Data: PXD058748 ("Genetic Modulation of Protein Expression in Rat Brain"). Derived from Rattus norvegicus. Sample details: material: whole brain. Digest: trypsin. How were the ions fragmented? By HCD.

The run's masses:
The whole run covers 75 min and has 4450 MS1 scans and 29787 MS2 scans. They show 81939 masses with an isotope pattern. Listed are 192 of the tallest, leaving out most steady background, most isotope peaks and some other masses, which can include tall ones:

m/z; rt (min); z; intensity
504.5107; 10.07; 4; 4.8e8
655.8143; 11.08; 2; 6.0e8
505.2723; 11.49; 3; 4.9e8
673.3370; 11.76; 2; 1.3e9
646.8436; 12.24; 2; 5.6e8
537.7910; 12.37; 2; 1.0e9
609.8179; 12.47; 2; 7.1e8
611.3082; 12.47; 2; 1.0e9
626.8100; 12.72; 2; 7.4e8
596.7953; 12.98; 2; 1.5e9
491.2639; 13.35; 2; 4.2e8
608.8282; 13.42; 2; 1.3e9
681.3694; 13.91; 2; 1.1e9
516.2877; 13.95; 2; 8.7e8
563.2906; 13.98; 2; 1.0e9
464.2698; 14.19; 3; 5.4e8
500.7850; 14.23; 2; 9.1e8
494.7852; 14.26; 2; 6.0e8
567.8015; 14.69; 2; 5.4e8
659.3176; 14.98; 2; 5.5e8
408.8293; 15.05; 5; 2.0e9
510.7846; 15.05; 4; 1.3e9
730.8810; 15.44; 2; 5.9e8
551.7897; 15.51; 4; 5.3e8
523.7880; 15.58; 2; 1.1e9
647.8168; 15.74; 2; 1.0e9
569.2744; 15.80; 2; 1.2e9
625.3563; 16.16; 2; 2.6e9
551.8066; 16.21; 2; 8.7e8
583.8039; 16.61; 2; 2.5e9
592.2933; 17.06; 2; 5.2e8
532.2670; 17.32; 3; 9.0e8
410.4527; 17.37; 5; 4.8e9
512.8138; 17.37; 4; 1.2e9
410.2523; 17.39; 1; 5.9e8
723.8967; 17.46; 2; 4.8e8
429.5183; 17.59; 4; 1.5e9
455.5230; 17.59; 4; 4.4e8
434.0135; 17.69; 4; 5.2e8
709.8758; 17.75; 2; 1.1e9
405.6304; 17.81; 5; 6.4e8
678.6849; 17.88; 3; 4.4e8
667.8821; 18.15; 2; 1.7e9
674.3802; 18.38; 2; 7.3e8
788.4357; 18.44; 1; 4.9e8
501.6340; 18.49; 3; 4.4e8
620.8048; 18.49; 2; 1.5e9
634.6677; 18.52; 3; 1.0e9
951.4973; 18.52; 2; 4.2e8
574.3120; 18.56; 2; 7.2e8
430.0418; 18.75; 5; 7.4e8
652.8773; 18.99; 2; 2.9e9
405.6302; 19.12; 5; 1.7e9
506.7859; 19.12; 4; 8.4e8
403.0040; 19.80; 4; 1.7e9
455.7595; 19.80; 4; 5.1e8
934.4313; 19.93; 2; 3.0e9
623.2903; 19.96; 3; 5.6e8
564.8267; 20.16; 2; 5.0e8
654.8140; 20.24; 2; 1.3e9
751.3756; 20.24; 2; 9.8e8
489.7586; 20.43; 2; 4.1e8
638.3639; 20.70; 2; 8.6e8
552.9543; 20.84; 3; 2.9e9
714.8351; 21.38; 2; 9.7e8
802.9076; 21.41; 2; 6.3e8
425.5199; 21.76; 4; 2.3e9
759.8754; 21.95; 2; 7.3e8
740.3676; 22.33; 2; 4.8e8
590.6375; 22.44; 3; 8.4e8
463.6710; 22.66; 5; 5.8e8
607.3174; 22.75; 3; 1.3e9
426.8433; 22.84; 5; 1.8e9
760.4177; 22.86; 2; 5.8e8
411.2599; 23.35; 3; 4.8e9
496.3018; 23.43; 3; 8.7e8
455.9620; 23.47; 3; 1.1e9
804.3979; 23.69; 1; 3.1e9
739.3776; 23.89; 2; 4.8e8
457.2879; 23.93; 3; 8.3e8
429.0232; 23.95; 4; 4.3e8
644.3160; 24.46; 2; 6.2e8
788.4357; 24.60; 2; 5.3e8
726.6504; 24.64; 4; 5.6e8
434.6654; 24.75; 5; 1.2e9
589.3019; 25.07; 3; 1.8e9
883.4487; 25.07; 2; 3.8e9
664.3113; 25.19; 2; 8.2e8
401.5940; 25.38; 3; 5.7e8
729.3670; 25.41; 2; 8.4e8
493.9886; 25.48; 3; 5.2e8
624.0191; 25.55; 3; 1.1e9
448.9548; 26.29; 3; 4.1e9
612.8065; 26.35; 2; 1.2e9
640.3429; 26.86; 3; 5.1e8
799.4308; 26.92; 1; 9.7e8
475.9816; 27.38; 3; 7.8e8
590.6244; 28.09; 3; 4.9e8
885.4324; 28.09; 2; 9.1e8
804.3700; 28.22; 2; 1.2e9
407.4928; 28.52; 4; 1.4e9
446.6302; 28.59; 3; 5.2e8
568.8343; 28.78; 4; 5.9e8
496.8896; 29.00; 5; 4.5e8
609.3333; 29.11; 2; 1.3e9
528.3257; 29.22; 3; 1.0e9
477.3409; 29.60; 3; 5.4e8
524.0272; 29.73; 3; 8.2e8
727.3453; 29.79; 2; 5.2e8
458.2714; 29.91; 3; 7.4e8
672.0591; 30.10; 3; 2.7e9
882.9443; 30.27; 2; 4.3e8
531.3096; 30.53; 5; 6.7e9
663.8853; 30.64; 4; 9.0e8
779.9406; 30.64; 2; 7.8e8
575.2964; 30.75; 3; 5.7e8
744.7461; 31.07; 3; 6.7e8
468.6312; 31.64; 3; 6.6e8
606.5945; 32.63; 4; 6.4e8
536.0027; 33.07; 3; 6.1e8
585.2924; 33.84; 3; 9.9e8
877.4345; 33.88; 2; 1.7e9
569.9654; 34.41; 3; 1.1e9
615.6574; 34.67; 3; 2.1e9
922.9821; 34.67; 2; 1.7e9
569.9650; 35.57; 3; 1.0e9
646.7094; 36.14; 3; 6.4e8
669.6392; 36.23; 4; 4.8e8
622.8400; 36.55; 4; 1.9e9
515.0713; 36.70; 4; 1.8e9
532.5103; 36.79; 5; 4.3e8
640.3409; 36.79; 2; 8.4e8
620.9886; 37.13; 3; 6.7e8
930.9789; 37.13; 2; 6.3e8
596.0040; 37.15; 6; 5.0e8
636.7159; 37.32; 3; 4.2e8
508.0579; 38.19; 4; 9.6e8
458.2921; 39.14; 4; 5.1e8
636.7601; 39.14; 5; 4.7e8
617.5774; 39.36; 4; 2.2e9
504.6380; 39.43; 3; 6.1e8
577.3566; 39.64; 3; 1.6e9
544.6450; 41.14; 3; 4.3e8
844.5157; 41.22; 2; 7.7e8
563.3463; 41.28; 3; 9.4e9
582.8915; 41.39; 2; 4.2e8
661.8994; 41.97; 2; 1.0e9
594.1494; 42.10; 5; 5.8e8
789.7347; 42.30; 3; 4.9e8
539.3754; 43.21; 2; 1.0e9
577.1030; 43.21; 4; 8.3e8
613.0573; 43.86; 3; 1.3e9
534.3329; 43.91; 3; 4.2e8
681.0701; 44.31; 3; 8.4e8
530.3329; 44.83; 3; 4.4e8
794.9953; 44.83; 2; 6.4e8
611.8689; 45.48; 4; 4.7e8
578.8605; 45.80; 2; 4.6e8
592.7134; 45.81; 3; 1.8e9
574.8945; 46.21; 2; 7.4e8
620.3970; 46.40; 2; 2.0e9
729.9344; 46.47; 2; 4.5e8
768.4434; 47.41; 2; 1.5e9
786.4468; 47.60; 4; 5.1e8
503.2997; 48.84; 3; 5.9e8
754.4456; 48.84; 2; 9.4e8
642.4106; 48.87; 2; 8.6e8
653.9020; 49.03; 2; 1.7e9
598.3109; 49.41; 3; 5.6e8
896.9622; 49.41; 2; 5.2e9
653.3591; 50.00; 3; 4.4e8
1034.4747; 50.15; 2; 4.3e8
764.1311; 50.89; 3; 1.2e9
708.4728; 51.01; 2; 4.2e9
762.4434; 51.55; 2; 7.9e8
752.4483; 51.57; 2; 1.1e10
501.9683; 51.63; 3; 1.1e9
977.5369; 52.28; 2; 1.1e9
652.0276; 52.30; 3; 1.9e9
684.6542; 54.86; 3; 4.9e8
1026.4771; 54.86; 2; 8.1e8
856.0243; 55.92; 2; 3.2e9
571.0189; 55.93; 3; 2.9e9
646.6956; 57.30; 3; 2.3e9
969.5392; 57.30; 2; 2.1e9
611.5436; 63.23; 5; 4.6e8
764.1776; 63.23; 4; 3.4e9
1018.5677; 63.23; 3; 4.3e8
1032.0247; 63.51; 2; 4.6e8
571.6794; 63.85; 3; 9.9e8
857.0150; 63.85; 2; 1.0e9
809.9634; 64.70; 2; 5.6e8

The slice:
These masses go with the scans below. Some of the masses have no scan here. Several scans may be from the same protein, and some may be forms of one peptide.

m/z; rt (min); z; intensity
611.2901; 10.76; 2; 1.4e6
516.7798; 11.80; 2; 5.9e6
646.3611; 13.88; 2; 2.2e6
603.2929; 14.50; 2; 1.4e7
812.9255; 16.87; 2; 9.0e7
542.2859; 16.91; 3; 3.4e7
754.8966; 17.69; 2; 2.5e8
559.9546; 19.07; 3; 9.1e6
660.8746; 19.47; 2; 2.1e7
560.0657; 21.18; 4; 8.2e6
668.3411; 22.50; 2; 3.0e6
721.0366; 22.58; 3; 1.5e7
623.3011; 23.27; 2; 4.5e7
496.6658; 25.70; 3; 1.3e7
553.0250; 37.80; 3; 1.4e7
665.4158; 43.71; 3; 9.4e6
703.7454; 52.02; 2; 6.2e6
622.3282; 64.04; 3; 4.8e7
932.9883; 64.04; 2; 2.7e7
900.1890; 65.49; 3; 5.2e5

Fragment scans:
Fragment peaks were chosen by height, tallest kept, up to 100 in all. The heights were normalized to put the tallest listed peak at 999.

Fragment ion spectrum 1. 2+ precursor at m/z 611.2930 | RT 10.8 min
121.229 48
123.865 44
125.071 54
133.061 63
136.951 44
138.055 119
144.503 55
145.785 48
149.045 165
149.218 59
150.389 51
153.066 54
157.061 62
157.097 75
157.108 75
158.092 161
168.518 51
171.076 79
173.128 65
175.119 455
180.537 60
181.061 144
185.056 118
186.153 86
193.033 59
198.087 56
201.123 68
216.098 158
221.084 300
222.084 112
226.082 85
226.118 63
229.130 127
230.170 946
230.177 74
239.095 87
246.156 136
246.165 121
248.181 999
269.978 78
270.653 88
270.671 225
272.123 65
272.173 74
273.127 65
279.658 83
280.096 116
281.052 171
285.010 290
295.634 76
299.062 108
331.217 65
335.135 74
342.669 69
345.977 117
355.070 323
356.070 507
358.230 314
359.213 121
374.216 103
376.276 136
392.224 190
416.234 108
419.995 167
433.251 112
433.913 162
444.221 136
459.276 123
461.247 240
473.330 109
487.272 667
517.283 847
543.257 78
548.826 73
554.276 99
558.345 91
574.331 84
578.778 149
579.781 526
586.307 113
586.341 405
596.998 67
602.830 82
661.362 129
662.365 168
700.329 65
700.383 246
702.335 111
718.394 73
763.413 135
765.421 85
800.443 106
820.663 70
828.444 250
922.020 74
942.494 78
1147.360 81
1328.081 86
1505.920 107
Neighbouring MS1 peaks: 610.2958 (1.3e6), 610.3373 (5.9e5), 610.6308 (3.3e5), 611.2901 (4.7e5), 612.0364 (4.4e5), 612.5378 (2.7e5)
Best hit: (tmt)-QEVNQNM(ox)N
P(correct): 98%
Protein: Mitochondrial import receptor subunit TOM34 (Tomm34, Q3KRD5)
Peak identities: y1 (133.06), y2-CH4SO (216.10), cleaved tag (230.17), y2 (280.10), b1 (358.23), a2 (459.28), b2 (487.27), a3 (558.35), b3 (586.34), b4 (700.38), a5 (800.44), b5 (828.44), b6 (942.49)

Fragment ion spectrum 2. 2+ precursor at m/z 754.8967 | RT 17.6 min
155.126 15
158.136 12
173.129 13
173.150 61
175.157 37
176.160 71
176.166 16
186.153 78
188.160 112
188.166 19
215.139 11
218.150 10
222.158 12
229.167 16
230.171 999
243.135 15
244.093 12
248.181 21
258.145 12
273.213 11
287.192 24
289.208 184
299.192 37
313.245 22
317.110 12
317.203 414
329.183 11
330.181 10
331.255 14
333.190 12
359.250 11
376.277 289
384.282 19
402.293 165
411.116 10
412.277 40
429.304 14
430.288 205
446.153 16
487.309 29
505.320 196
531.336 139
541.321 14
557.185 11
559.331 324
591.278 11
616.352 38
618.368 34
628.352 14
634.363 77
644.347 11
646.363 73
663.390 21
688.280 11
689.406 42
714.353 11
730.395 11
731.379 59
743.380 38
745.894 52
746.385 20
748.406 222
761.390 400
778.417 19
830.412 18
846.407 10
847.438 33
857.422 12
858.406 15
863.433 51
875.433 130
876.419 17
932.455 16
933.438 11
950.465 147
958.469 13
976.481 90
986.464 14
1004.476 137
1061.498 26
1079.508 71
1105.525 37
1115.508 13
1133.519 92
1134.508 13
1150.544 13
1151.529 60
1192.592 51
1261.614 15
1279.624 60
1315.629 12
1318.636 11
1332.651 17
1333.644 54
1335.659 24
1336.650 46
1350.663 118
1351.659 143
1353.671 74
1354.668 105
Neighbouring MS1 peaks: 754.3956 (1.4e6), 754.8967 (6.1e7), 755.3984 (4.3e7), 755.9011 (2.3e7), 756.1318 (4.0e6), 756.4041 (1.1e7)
Best hit: (tmt)-SLESDNEEK(tmt)
P(correct): 99%
Protein: Neural cell adhesion molecule L1 (L1cam, Q05695)
Peak identities: LE-CO internal (215.14), cleaved tag (230.17), LE internal (243.14), NE internal (244.09), a1 (289.21), SDN internal (317.11), b1 (317.20), y1-NH3 (359.25), y1 (376.28), a2 (402.29), b2-H2O (412.28), b2 (430.29), ESDN internal (446.15), y2-H2O (487.31), y2 (505.32), a3 (531.34), b3-H2O (541.32), b3 (559.33), y3-H2O (616.35), a4 (618.37), b4-H2O (628.35), y3 (634.36), b4 (646.36), y4-H2O (730.40), y4-NH3 (731.38), b5-H2O (743.38), precursor-H2O(2+) (745.89), precursor-NH3(2+) (746.39), y4 (748.41), b5 (761.39), y5-NH3 (846.41), a6 (847.44), b6-H2O (857.42), b6-NH3 (858.41), y5 (863.43), b6 (875.43), y6-H2O (932.46), y6-NH3 (933.44), y6 (950.47), a7 (976.48), b7-H2O (986.46), b7 (1004.48), y7-H2O (1061.50), y7 (1079.51), a8 (1105.53), b8-H2O (1115.51), b8 (1133.52), y8 (1192.59)

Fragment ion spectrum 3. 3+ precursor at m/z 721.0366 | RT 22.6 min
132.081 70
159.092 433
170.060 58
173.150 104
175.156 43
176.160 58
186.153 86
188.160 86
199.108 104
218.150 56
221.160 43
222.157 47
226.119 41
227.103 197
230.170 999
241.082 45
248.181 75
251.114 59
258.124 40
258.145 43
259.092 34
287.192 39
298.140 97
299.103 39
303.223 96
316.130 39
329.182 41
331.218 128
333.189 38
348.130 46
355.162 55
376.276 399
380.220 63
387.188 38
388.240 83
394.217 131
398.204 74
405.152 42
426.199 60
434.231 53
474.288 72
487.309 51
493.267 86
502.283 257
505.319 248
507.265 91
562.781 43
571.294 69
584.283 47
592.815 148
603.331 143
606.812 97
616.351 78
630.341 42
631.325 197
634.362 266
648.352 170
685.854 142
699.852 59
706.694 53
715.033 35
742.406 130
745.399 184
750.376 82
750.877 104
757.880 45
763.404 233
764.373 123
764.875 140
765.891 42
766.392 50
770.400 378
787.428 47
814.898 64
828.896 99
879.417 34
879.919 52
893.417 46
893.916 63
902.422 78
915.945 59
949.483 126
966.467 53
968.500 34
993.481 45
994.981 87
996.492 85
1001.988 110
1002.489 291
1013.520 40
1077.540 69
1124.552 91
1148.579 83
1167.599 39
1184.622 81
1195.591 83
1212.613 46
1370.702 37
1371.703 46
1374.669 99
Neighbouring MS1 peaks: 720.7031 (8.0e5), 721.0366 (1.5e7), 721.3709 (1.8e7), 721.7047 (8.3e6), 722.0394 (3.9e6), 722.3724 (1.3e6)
Best hit: (tmt)-TGNERPEAGAWEEEK(tmt)
P(correct): 99%
Protein: Ras and Rab interactor 1 (Rin1, M0R999)
Peak identities: imm W (159.09), PE-CO internal (199.11), PE internal (227.10), cleaved tag (230.17), EE-H2O internal (241.08), AW internal (258.12), EE internal (259.09), PEA internal (298.14), a1 (303.22), WE internal (316.13), b1 (331.22), PEAG internal (355.16), y1 (376.28), b2 (388.24), b5(2+) (394.22), PEAGA internal (426.20), b6-NH3(2+) (434.23), a3 (474.29), y2-H2O (487.31), b3 (502.28), y2 (505.32), b7(2+) (507.27), b9-NH3(2+) (562.78), b9(2+) (571.29), a4 (603.33), b10(2+) (606.81), y3-H2O (616.35), b4 (631.33), y3 (634.36), b11(2+) (699.85), precursor-H2O(3+) (715.03), y4-H2O (745.40), y4 (763.40), b12(2+) (764.37), b12(2+) isotope (764.88), y11(2+) (765.89), y11(2+) isotope (766.39), b5-NH3 (770.40), b5 (787.43), b13(2+) (828.90), b14(2+) (893.42), b14(2+) isotope (893.92), y14(2+) (915.95), y5 (949.48), b7-NH3 (996.49), b7 (1013.52), y7 (1077.54), b9-NH3 (1124.55), y8 (1148.58), a10 (1184.62), b10-NH3 (1195.59), b10 (1212.61), y10 (1374.67)

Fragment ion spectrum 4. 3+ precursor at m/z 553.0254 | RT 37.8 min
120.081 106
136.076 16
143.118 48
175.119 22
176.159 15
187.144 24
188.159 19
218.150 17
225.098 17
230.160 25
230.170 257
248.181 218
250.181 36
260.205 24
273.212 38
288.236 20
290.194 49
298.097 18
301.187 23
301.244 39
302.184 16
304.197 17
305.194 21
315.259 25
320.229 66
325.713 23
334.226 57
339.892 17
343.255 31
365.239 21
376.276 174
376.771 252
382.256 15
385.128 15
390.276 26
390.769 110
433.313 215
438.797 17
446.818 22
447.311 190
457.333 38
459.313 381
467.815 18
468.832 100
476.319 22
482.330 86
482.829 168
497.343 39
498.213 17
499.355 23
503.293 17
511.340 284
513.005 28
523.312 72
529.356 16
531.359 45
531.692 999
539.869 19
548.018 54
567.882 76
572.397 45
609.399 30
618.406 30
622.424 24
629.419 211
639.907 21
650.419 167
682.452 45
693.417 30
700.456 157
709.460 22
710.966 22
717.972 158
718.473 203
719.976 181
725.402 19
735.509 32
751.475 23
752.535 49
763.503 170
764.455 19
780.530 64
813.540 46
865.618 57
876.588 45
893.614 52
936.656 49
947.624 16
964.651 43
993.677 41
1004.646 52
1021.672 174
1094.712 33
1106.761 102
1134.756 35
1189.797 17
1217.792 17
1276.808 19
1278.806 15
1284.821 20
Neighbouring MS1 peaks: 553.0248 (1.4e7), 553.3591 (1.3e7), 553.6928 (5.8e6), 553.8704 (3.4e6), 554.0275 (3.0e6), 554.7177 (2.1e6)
Best hit: (tmt)-LRPALLAGIM(ox)K(tmt)
P(correct): 99%
Protein: Glutathione S-transferase kappa 1 (Gstk1, P24473)
Peak identities: cleaved tag (230.17), b2(2+) (250.18), b3-NH3(2+) (290.19), a1 (315.26), b4-NH3(2+) (325.71), b4(2+) (334.23), b1 (343.26), y1 (376.28), b5-NH3(2+) (382.26), b5(2+) (390.77), b6-NH3(2+) (438.80), b6(2+) (447.31), y2-CH4SO (459.31), b2-NH3 (482.33), b7(2+) (482.83), b2 (499.36), b8(2+) (511.34), y2 (523.31), precursor-CH4SO(3+) (531.69), b9(2+) (567.88), y3-CH4SO (572.40), y4-CH4SO (629.42), b4-NH3 (650.42), y4 (693.42), y5-CH4SO (700.46), a5 (752.54), b5-NH3 (763.50), y5 (764.46), b5 (780.53), y6-CH4SO (813.54), a6 (865.62), b6-NH3 (876.59), b6 (893.61), a7 (936.66), b7-NH3 (947.62), b7 (964.65), a8 (993.68), b8-NH3 (1004.65), b8 (1021.67), y9-CH4SO (1094.71), a9 (1106.76), b9 (1134.76), b10-CH4SO (1217.79)

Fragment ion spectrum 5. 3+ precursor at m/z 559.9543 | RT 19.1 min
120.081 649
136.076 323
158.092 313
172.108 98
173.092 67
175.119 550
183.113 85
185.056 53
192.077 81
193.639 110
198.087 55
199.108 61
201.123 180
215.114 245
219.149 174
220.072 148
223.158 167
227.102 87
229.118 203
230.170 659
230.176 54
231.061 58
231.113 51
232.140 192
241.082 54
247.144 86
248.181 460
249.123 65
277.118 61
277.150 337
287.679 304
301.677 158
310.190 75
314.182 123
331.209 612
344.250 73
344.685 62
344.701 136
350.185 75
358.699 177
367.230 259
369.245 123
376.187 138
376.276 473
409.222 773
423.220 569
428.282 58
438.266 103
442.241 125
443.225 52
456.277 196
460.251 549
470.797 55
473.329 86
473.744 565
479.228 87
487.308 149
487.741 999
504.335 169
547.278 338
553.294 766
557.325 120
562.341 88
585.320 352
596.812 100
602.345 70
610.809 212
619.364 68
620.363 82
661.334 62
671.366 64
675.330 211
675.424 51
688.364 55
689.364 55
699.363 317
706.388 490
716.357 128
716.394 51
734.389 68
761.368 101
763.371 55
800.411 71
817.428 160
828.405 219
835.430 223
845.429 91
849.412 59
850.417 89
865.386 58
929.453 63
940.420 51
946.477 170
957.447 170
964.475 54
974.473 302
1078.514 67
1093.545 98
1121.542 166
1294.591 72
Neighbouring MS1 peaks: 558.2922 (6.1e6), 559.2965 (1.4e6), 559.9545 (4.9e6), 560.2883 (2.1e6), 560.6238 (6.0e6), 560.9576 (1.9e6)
Best hit: (tmt)-HADYLDDDQK(tmt)
P(correct): 99%
Protein: Unconventional myosin-Va (Myo5a, Q9QYF3)
Peak identities: imm Y (136.08), cleaved tag (230.17), b3(2+) (277.15), b1 (367.23), y1 (376.28), b2 (438.27), y2-NH3 (487.31), y2 (504.34), b3 (553.29), y3 (619.36), a4 (688.36), b4 (716.36), y4 (734.39), y5 (849.41), y9-NH3 (1294.59)
Probably mixed in: (tmt)-RSENEEFVEVGR/3 at m/z 560.62, with y1 (175.12), y2 (232.14), y3 (331.21), y4 (460.25), b3 (602.35), y6 (706.39), b4 (716.39), y7 (835.43), b5 (845.43), y8 (964.48), b6 (974.47), y9 (1078.51), b7 (1121.54)

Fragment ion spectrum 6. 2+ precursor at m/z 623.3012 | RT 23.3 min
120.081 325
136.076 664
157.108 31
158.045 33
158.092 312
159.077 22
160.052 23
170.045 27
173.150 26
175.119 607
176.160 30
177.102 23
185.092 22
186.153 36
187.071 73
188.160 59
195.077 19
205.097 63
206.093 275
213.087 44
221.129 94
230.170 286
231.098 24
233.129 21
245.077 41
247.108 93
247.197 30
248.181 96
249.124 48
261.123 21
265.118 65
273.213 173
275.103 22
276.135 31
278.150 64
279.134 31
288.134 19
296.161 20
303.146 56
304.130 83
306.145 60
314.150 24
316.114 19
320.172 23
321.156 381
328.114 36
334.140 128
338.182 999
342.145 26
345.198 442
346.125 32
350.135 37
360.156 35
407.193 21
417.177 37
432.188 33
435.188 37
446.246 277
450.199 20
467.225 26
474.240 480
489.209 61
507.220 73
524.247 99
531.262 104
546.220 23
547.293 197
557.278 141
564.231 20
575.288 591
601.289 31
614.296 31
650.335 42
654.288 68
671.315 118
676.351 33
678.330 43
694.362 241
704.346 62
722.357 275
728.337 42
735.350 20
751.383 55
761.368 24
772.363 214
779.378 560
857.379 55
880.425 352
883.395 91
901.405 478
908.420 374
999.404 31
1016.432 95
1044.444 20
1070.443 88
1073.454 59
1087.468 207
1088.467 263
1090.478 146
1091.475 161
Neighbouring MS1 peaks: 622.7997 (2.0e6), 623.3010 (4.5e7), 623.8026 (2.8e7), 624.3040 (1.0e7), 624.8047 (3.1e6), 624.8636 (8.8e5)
Best hit: (tmt)-DETFGEYR
P(correct): 99%
Protein: Neural cell adhesion molecule L1 (L1cam, Q05695)
Peak identities: imm F (120.08), imm Y (136.08), y1-H2O (157.11), y1-NH3 (158.09), GE-CO internal (159.08), y1 (175.12), FG-CO internal (177.10), GE internal (187.07), FG internal (205.10), ET-H2O internal (213.09), TF-CO internal (221.13), cleaved tag (230.17), ET internal (231.10), TF internal (249.12), TFG-H2O internal (288.13), TFG internal (306.15), y2-H2O (320.17), y2-NH3 (321.16), FGE internal (334.14), y2 (338.18), b1 (345.20), GEY internal (350.14), ETFG internal (435.19), a2 (446.25), y3-NH3 (450.20), y3 (467.23), b2 (474.24), y4-NH3 (507.22), y4 (524.25), a3 (547.29), b3-H2O (557.28), b3 (575.29), precursor-H2O(2+) (614.30), y5-NH3 (654.29), y5 (671.32), a4 (694.36), b4-H2O (704.35), b4 (722.36), a5 (751.38), b5-H2O (761.37), y6 (772.36), b5 (779.38), a6 (880.43), y7-H2O (883.40), y7 (901.41), b6 (908.42)

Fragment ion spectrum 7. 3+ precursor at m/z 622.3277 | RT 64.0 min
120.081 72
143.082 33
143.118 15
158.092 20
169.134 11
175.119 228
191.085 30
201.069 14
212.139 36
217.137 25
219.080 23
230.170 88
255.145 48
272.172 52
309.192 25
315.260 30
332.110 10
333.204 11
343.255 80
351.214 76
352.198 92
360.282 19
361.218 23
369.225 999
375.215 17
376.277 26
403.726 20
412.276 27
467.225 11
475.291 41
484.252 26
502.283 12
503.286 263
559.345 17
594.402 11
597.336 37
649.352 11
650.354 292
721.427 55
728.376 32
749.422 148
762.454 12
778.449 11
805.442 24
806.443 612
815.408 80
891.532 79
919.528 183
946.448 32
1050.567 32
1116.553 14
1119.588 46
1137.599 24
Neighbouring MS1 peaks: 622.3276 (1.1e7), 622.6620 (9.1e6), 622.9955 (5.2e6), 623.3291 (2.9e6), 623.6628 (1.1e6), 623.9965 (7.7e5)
Best hit: (tmt)-LC(cam)FVGLMSMIDPPR
P(correct): 99%
Protein: Sodium/potassium-transporting ATPase subunit alpha-3 (Atp1a3, P06687) (or a close relative)
Peak identities: imm F (120.08), y1-NH3 (158.09), y1 (175.12), MS-CO internal (191.09), MS-H2O internal (201.07), MS internal (219.08), cleaved tag (230.17), y2-NH3 (255.15), y2 (272.17), a1 (315.26), b1 (343.26), y3-H2O (351.21), y3-NH3 (352.20), y3 (369.23), y4-NH3 (467.23), a2 (475.29), y4 (484.25), b2 (503.29), y5 (597.34), b3 (650.35), a4 (721.43), y6 (728.38), b4 (749.42), a5 (778.45), b5 (806.44), y7 (815.41), a6 (891.53), b6 (919.53), y8 (946.45), b7 (1050.57), y10 (1116.55), b8-H2O (1119.59), b8 (1137.60)

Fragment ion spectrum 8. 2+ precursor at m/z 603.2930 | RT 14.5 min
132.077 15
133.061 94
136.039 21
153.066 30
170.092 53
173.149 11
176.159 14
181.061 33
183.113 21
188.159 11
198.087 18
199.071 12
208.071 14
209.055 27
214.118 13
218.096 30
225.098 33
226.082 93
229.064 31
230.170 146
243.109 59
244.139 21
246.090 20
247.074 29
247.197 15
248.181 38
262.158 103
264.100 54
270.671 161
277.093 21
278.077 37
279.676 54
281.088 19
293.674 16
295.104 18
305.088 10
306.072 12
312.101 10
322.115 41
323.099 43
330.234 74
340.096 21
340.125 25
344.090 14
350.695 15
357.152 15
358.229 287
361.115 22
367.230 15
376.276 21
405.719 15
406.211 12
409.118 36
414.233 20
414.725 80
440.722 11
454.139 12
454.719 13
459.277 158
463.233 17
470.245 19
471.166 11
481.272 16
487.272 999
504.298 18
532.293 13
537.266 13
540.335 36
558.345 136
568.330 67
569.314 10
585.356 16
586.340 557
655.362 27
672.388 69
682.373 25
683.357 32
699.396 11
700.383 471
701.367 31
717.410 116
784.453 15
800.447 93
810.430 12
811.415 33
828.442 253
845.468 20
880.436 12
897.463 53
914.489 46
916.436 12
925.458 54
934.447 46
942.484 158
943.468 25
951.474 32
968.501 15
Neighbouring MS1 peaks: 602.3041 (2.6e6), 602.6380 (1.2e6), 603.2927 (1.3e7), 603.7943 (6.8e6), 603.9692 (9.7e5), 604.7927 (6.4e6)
Relative to scan 1, this peptide measures about 16.00 Da lighter. The peaks in common include scan 1's b1, b2, b3, b4, b5, b6 and y1. Shifted by that mass: scan 1's y2 to 264.10.
Best hit: (tmt)-QEVNQNMN
P(correct): 99%
Protein: Mitochondrial import receptor subunit TOM34 (Tomm34, Q3KRD5)
Peak identities: y1 (133.06), VN internal (214.12), cleaved tag (230.17), NQ internal (243.11), y2-H2O (246.09), y2-NH3 (247.07), y2 (264.10), a1 (330.23), NQN internal (357.15), b1 (358.23), y3-NH3 (361.12), a2 (459.28), b2-NH3 (470.25), b2 (487.27), a3 (558.35), b3-H2O (568.33), b3-NH3 (569.31), b3 (586.34), a4 (672.39), b4-H2O (682.37), b4-NH3 (683.36), b4 (700.38), a5 (800.45), b5-H2O (810.43), b5-NH3 (811.42), b5 (828.44), a6 (914.49), b6-NH3 (925.46), b6 (942.48)

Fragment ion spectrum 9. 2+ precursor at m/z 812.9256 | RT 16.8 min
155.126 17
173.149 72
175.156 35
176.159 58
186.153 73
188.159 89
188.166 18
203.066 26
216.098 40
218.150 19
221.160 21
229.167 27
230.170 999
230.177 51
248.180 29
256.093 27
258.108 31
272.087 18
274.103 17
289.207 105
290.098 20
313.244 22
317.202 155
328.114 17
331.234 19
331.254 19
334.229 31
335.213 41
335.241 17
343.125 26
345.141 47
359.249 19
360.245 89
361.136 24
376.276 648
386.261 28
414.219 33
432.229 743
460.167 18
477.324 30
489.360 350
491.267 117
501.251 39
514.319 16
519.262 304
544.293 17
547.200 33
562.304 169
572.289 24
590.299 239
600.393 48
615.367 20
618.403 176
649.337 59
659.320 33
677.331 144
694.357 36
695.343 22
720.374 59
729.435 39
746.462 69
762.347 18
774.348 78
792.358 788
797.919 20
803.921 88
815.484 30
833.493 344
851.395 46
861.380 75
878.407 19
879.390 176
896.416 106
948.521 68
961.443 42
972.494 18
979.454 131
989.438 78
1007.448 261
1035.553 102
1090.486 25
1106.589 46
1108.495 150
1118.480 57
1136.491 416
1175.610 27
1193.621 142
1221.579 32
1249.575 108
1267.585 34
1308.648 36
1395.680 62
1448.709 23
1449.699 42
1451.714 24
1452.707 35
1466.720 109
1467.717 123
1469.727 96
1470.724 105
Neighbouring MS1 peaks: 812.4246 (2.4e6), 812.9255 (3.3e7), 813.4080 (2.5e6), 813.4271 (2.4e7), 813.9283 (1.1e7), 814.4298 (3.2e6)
Best hit: (tmt)-SDSASDSQEIK(tmt)
P(correct): 99%
Protein: Glycylpeptide N-tetradecanoyltransferase (Nmt2, A0A8I5ZLL5)
Peak identities: DS internal (203.07), SQ internal (216.10), cleaved tag (230.17), DSA-H2O internal (256.09), QE internal (258.11), SDS-H2O internal (272.09), DSA internal (274.10), a1 (289.21), SDS internal (290.10), b1 (317.20), SQE internal (345.14), y1-NH3 (359.25), DSAS internal (361.14), y1 (376.28), b2-H2O (414.22), b2 (432.23), DSQE internal (460.17), y2 (489.36), a3 (491.27), b3-H2O (501.25), b3 (519.26), a4 (562.30), b4-H2O (572.29), b4 (590.30), y3-H2O (600.39), y3 (618.40), a5 (649.34), b5-H2O (659.32), b5 (677.33), y4-NH3 (729.44), y4 (746.46), b6-H2O (774.35), b6 (792.36), precursor-H2O(2+) (803.92), y5-H2O (815.48), y5 (833.49), a7 (851.40), b7-H2O (861.38), b7 (879.39), y6 (948.52), a8 (979.45), b8-H2O (989.44), b8 (1007.45), y7 (1035.55), y8 (1106.59), a9 (1108.50), b9-H2O (1118.48), b9 (1136.49), y9-H2O (1175.61), y9 (1193.62), a10 (1221.58), b10 (1249.58), y10 (1308.65)

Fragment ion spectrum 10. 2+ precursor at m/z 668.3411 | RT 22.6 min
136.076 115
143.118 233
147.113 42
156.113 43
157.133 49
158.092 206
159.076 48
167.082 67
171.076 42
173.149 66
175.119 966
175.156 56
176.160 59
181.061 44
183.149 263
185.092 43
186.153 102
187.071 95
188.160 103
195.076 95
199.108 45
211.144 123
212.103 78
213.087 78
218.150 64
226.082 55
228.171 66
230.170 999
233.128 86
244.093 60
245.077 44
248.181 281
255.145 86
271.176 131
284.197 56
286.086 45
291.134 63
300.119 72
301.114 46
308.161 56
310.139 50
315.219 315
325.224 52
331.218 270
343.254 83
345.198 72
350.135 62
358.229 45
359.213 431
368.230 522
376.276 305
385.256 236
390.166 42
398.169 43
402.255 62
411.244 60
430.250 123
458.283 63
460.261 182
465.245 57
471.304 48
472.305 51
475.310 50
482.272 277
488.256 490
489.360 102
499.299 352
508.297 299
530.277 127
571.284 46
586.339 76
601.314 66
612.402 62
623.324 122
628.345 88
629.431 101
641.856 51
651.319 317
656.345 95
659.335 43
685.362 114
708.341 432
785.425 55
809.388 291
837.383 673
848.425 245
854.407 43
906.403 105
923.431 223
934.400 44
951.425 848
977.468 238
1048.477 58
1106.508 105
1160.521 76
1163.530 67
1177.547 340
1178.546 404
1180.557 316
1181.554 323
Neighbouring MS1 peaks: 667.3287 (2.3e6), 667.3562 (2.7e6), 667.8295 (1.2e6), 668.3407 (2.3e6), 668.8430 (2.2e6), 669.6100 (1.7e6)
Best hit: (tmt)-EEYGENPLR
P(correct): 99%
Protein: Dual specificity phosphatase 22 (Dusp22, A0ABK0L5Q0)
Peak identities: imm Y (136.08), y1-NH3 (158.09), GE-CO internal (159.08), y1 (175.12), PL-CO internal (183.15), GE internal (187.07), PL internal (211.14), NP internal (212.10), EN-H2O internal (226.08), cleaved tag (230.17), EN internal (244.09), y2-NH3 (271.18), GEN internal (301.11), a1 (331.22), EYG internal (350.14), b1 (359.21), y3-NH3 (368.23), y3 (385.26), GENP internal (398.17), a2 (460.26), y4-NH3 (482.27), b2 (488.26), y4 (499.30), a3 (623.32), y5 (628.35), b3 (651.32), precursor-H2O(2+) (659.34), y6 (685.36), b4 (708.34), a5 (809.39), b5 (837.38), y7 (848.43), a6 (923.43), b6-NH3 (934.40), b6 (951.43), y8 (977.47), b7 (1048.48)

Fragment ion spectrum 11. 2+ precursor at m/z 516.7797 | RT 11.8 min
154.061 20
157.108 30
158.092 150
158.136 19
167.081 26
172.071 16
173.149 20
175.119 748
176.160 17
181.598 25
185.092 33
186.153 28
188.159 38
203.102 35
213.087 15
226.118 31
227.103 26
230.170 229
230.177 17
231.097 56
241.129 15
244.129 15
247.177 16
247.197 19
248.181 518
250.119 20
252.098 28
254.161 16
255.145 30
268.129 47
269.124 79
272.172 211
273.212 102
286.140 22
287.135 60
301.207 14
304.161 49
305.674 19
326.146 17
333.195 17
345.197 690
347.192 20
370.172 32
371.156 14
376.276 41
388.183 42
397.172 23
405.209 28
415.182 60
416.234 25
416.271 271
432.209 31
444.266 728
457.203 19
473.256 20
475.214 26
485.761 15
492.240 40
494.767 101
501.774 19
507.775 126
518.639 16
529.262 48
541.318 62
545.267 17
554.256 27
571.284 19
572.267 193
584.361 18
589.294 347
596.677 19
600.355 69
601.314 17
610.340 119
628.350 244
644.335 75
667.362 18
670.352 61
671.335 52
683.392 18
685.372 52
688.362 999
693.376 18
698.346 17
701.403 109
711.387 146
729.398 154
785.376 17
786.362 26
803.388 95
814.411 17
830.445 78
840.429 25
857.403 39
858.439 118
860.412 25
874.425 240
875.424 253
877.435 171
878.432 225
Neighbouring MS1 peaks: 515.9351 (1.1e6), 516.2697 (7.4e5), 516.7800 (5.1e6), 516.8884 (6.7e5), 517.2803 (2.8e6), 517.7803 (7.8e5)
Best hit: (tmt)-DVPSTER
P(correct): 99%
Protein: Nucleolar transcription factor 1 (Ubtf, P25977)
Peak identities: y1-H2O (157.11), y1-NH3 (158.09), PS-H2O internal (167.08), y1 (175.12), PS internal (185.09), TE-CO internal (203.10), TE-H2O internal (213.09), cleaved tag (230.17), TE internal (231.10), PST-H2O internal (268.13), PST internal (286.14), y2-NH3 (287.14), y2 (304.16), b1 (345.20), y3-NH3 (388.18), y3 (405.21), PSTE internal (415.18), a2 (416.27), b2 (444.27), y4-NH3 (475.21), y4 (492.24), precursor-H2O(2+) (507.78), b3 (541.32), y5-H2O (571.28), y5-NH3 (572.27), y5 (589.29), a4 (600.36), b4-H2O (610.34), b4 (628.35), y6-H2O (670.35), y6-NH3 (671.34), y6 (688.36), a5 (701.40), b5-H2O (711.39), b5 (729.40), a6 (830.45), b6-H2O (840.43), b6 (858.44)

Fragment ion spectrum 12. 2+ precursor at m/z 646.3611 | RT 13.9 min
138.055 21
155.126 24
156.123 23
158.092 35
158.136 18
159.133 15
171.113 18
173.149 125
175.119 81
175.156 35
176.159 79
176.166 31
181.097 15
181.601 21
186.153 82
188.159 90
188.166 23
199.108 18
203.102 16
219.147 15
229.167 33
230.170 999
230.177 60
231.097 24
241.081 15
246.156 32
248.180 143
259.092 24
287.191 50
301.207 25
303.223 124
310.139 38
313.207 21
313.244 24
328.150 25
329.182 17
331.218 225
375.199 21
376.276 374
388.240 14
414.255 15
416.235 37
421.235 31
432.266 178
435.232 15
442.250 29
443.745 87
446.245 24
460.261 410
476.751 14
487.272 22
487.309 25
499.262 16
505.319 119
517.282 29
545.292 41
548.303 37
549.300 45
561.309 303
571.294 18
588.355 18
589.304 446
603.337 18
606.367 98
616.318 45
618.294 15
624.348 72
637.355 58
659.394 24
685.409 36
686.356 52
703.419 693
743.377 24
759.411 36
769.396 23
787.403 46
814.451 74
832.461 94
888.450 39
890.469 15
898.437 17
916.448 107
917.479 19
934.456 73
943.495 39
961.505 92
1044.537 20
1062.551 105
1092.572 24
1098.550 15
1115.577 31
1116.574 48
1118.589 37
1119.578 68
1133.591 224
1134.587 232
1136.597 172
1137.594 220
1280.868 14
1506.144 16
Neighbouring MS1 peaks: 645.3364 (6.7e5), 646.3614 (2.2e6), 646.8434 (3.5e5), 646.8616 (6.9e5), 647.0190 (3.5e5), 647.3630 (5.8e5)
Best hit: (tmt)-TEEPTEK(tmt)
P(correct): 99%
Protein: Unconventional myosin-Va (Myo5a, Q9QYF3)
Peak identities: PT-CO internal (171.11), PT-H2O internal (181.10), PT internal (199.11), TE-CO internal (203.10), cleaved tag (230.17), TE internal (231.10), EE-H2O internal (241.08), EE internal (259.09), a1 (303.22), EPT-H2O internal (310.14), EPT internal (328.15), b1 (331.22), y1 (376.28), a2 (432.27), b2-H2O (442.25), b2 (460.26), y2-H2O (487.31), y2 (505.32), a3 (561.31), b3-H2O (571.29), y3-H2O (588.36), b3 (589.30), y3 (606.37), precursor-H2O(2+) (637.36), y4-H2O (685.41), b4 (686.36), y4 (703.42), a5 (759.41), b5-H2O (769.40), b5 (787.40), y5-H2O (814.45), y5 (832.46), a6 (888.45), b6-H2O (898.44), b6 (916.45), y6-H2O (943.50), y6 (961.51)

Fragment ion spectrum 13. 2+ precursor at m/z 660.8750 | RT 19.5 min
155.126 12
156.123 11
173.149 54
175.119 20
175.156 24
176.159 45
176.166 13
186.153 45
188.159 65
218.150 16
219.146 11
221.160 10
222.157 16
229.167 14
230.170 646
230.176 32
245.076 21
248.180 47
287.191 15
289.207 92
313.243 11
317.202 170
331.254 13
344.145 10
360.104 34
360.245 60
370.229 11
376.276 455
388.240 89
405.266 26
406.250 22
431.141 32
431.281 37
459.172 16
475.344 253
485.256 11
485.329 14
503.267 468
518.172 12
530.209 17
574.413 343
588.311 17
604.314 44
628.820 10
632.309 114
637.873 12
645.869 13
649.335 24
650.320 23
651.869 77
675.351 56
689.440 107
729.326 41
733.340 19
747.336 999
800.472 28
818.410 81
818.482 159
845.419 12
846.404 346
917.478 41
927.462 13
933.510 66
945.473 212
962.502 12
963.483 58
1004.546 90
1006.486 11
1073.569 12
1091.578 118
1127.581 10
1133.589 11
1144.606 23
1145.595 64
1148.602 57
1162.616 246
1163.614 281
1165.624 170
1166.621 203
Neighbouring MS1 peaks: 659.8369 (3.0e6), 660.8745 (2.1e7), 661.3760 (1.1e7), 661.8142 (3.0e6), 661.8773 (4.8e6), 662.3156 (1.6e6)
Best hit: (tmt)-SADEDVVK(tmt)
P(correct): 99%
Protein: Transmembrane protein 132B (Tmem132b, A0A0G2K3D9)
Peak identities: cleaved tag (230.17), DE internal (245.08), a1 (289.21), b1 (317.20), EDV internal (344.15), DED internal (360.10), a2 (360.25), b2-H2O (370.23), y1 (376.28), b2 (388.24), ADED internal (431.14), DEDV internal (459.17), y2 (475.34), b3-H2O (485.26), b3 (503.27), y3 (574.41), a4 (604.31), b4 (632.31), precursor-H2O(2+) (651.87), y4 (689.44), b5-H2O (729.33), b5 (747.34), y5-H2O (800.47), a6 (818.41), y5 (818.48), b6 (846.40), a7 (917.48), b7-H2O (927.46), y6 (933.51), b7 (945.47), y7 (1004.55)

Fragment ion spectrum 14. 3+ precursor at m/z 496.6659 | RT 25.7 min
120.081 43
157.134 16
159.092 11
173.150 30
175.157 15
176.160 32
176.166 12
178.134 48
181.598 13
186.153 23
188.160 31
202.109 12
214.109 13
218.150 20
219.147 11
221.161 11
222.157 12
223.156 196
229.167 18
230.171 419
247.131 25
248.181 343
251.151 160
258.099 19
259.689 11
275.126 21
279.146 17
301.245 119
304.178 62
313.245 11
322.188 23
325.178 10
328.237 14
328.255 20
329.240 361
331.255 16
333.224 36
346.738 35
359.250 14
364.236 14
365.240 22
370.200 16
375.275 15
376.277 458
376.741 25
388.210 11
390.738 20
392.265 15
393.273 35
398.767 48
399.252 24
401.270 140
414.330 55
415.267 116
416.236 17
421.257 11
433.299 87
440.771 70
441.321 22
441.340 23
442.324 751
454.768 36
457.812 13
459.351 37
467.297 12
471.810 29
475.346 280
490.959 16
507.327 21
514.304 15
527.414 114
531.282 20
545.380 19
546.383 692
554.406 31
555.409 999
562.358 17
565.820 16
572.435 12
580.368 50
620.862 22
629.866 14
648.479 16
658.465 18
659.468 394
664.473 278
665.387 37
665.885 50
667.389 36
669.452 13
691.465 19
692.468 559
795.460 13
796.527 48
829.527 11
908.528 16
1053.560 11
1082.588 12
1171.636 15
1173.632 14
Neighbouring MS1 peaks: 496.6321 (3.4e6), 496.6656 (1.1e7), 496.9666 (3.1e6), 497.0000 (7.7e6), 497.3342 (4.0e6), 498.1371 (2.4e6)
Best hit: (tmt)-VLLHHLAVK(tmt)
P(correct): 99%
Protein: Neural cell adhesion molecule L1 (L1cam, Q05695)
Peak identities: LH-CO internal (223.16), cleaved tag (230.17), HH-CO internal (247.13), LH internal (251.15), HH internal (275.13), a1 (301.25), HLA internal (322.19), b1 (329.24), b4(2+) (346.74), y1-NH3 (359.25), LLH internal (364.24), y1 (376.28), LHH internal (388.21), y5(2+) (398.77), a2 (414.33), b5(2+) (415.27), HLAV internal (421.26), b2 (442.32), y6(2+) (467.30), b6(2+) (471.81), y2 (475.35), b7(2+) (507.33), a3 (527.41), y3 (546.38), b3 (555.41), y4 (659.47), a4 (664.47), b4 (692.47), y5 (796.53), b5 (829.53)

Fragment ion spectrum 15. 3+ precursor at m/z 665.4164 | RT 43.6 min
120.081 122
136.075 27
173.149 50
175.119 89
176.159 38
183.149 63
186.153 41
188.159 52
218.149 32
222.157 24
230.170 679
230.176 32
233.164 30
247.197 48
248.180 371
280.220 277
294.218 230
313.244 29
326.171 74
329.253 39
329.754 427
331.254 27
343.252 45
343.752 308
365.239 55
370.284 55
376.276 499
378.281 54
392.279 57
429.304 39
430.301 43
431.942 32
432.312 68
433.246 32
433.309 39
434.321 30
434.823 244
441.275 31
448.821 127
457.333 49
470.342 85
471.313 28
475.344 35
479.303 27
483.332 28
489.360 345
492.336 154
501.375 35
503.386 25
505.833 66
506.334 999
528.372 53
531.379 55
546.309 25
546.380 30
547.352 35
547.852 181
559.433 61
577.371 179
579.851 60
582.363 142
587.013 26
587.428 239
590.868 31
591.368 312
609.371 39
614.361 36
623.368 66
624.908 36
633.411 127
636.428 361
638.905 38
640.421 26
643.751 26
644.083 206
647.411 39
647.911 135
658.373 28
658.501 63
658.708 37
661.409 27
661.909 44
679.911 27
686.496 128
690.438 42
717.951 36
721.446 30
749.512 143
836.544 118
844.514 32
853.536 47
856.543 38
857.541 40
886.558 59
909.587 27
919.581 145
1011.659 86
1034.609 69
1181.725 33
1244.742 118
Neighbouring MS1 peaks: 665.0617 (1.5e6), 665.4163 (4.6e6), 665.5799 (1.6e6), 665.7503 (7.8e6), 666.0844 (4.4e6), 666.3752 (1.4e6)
Best hit: (tmt)-K(tmt)VPLDM(ox)SLFLK(tmt)
P(correct): 99%
Protein: Unconventional myosin-Va (Myo5a, Q9QYF3)
Peak identities: imm F (120.08), cleaved tag (230.17), b1(2+) (294.22), PLD internal (326.17), b2(2+) (343.75), y1 (376.28), b3(2+) (392.28), b4(2+) (448.82), y2 (489.36), b5(2+) (506.33), a1 (559.43), b6(2+) (579.85), b1 (587.43), b7-H2O(2+) (614.36), b7(2+) (623.37), y3 (636.43), precursor-CH4SO(3+) (644.08), a2 (658.50), b8(2+) (679.91), b2 (686.50), y4 (749.51), y5 (836.54), y6-CH4SO (919.58), b5 (1011.66), y7-CH4SO (1034.61), b7-CH4SO (1181.73), y9-CH4SO (1244.74)

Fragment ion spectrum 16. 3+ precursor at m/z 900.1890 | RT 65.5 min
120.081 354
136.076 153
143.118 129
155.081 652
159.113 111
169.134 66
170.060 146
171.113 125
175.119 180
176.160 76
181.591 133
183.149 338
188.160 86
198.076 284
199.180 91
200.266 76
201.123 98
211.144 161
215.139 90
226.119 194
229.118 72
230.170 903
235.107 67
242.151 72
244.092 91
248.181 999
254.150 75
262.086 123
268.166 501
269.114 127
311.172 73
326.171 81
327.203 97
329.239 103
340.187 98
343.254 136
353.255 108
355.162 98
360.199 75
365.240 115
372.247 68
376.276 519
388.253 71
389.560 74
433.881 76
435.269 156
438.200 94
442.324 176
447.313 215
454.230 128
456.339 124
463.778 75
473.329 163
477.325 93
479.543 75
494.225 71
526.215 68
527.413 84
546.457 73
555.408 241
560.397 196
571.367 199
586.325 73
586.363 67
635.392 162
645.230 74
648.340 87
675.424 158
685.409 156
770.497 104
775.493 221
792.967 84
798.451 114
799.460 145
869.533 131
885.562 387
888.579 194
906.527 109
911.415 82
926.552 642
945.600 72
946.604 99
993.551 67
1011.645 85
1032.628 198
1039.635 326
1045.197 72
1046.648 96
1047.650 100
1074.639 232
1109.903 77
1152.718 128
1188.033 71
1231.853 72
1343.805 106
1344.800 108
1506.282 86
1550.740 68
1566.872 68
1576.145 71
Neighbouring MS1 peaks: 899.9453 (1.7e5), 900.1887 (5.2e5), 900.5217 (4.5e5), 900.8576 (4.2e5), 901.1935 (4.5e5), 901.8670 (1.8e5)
Best hit: (tmt)-VLLYGLGEIFPIENIYSATK(tmt)
P(correct): 95%
Protein: Eyes absent homolog (Eya3, A0A0G2JZ01)
Peak identities: imm F (120.08), imm Y (136.08), cleaved tag (230.17), b1 (329.24), y1 (376.28), b2 (442.32), y2 (477.33), a3 (527.41), b3 (555.41), y4 (635.39), b5 (775.49), y5 (798.45), b6 (888.58), b7 (945.60), a8 (1046.65), a8 isotope (1047.65), b8 (1074.64)
Probably mixed in: (tmt)-LINGGIAGLIGVTC(cam)VFPIDLAK(tmt)/3 at m/z 900.54, with y2 (447.31), b2 (456.34), y3 (560.40), y4 (675.42), y6 (885.56), y7 (1032.63)

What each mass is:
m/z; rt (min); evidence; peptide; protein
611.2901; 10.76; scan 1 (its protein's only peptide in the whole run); (tmt)-QEVNQNM(ox)N; Tomm34 (rests on one peptide)
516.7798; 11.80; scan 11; (tmt)-DVPSTER; Ubtf
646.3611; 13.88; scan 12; (tmt)-TEEPTEK(tmt); Myo5a
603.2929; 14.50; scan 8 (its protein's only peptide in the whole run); (tmt)-QEVNQNMN; Tomm34 (rests on one peptide)
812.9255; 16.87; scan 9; (tmt)-SDSASDSQEIK(tmt); Nmt2
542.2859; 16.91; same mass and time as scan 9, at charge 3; (tmt)-SDSASDSQEIK(tmt); Nmt2
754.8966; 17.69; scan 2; (tmt)-SLESDNEEK(tmt); L1cam
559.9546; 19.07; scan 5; (tmt)-HADYLDDDQK(tmt); Myo5a
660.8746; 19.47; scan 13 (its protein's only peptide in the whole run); (tmt)-SADEDVVK(tmt); Tmem132b (rests on one peptide)
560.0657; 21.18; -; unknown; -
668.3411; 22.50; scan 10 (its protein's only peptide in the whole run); (tmt)-EEYGENPLR; Dusp22 (rests on one peptide)
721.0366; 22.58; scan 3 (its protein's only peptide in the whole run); (tmt)-TGNERPEAGAWEEEK(tmt); Rin1 (rests on one peptide)
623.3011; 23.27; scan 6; (tmt)-DETFGEYR; L1cam
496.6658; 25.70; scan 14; (tmt)-VLLHHLAVK(tmt); L1cam
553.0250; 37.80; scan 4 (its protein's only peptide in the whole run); (tmt)-LRPALLAGIM(ox)K(tmt); Gstk1 (rests on one peptide)
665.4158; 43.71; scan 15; (tmt)-K(tmt)VPLDM(ox)SLFLK(tmt); Myo5a
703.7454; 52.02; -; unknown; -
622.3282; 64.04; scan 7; (tmt)-LC(cam)FVGLMSMIDPPR; Atp1a3 (or a close relative)
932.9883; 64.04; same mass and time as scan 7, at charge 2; (tmt)-LC(cam)FVGLMSMIDPPR; Atp1a3 (or a close relative)
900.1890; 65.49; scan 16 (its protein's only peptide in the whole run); (tmt)-VLLYGLGEIFPIENIYSATK(tmt); Eya3 (rests on one peptide)

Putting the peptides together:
- Scans 2, 6 and 14: 3 peptides of Neural cell adhesion molecule L1 (L1cam, Q05695). These scans cover residues 1096-1104 and 1172-1188 of its 1259 residues.
- Scans 5, 12 and 15: 3 peptides of Unconventional myosin-Va (Myo5a, Q9QYF3). These scans cover residues 1140-1157 and 1492-1501 of its 1828 residues.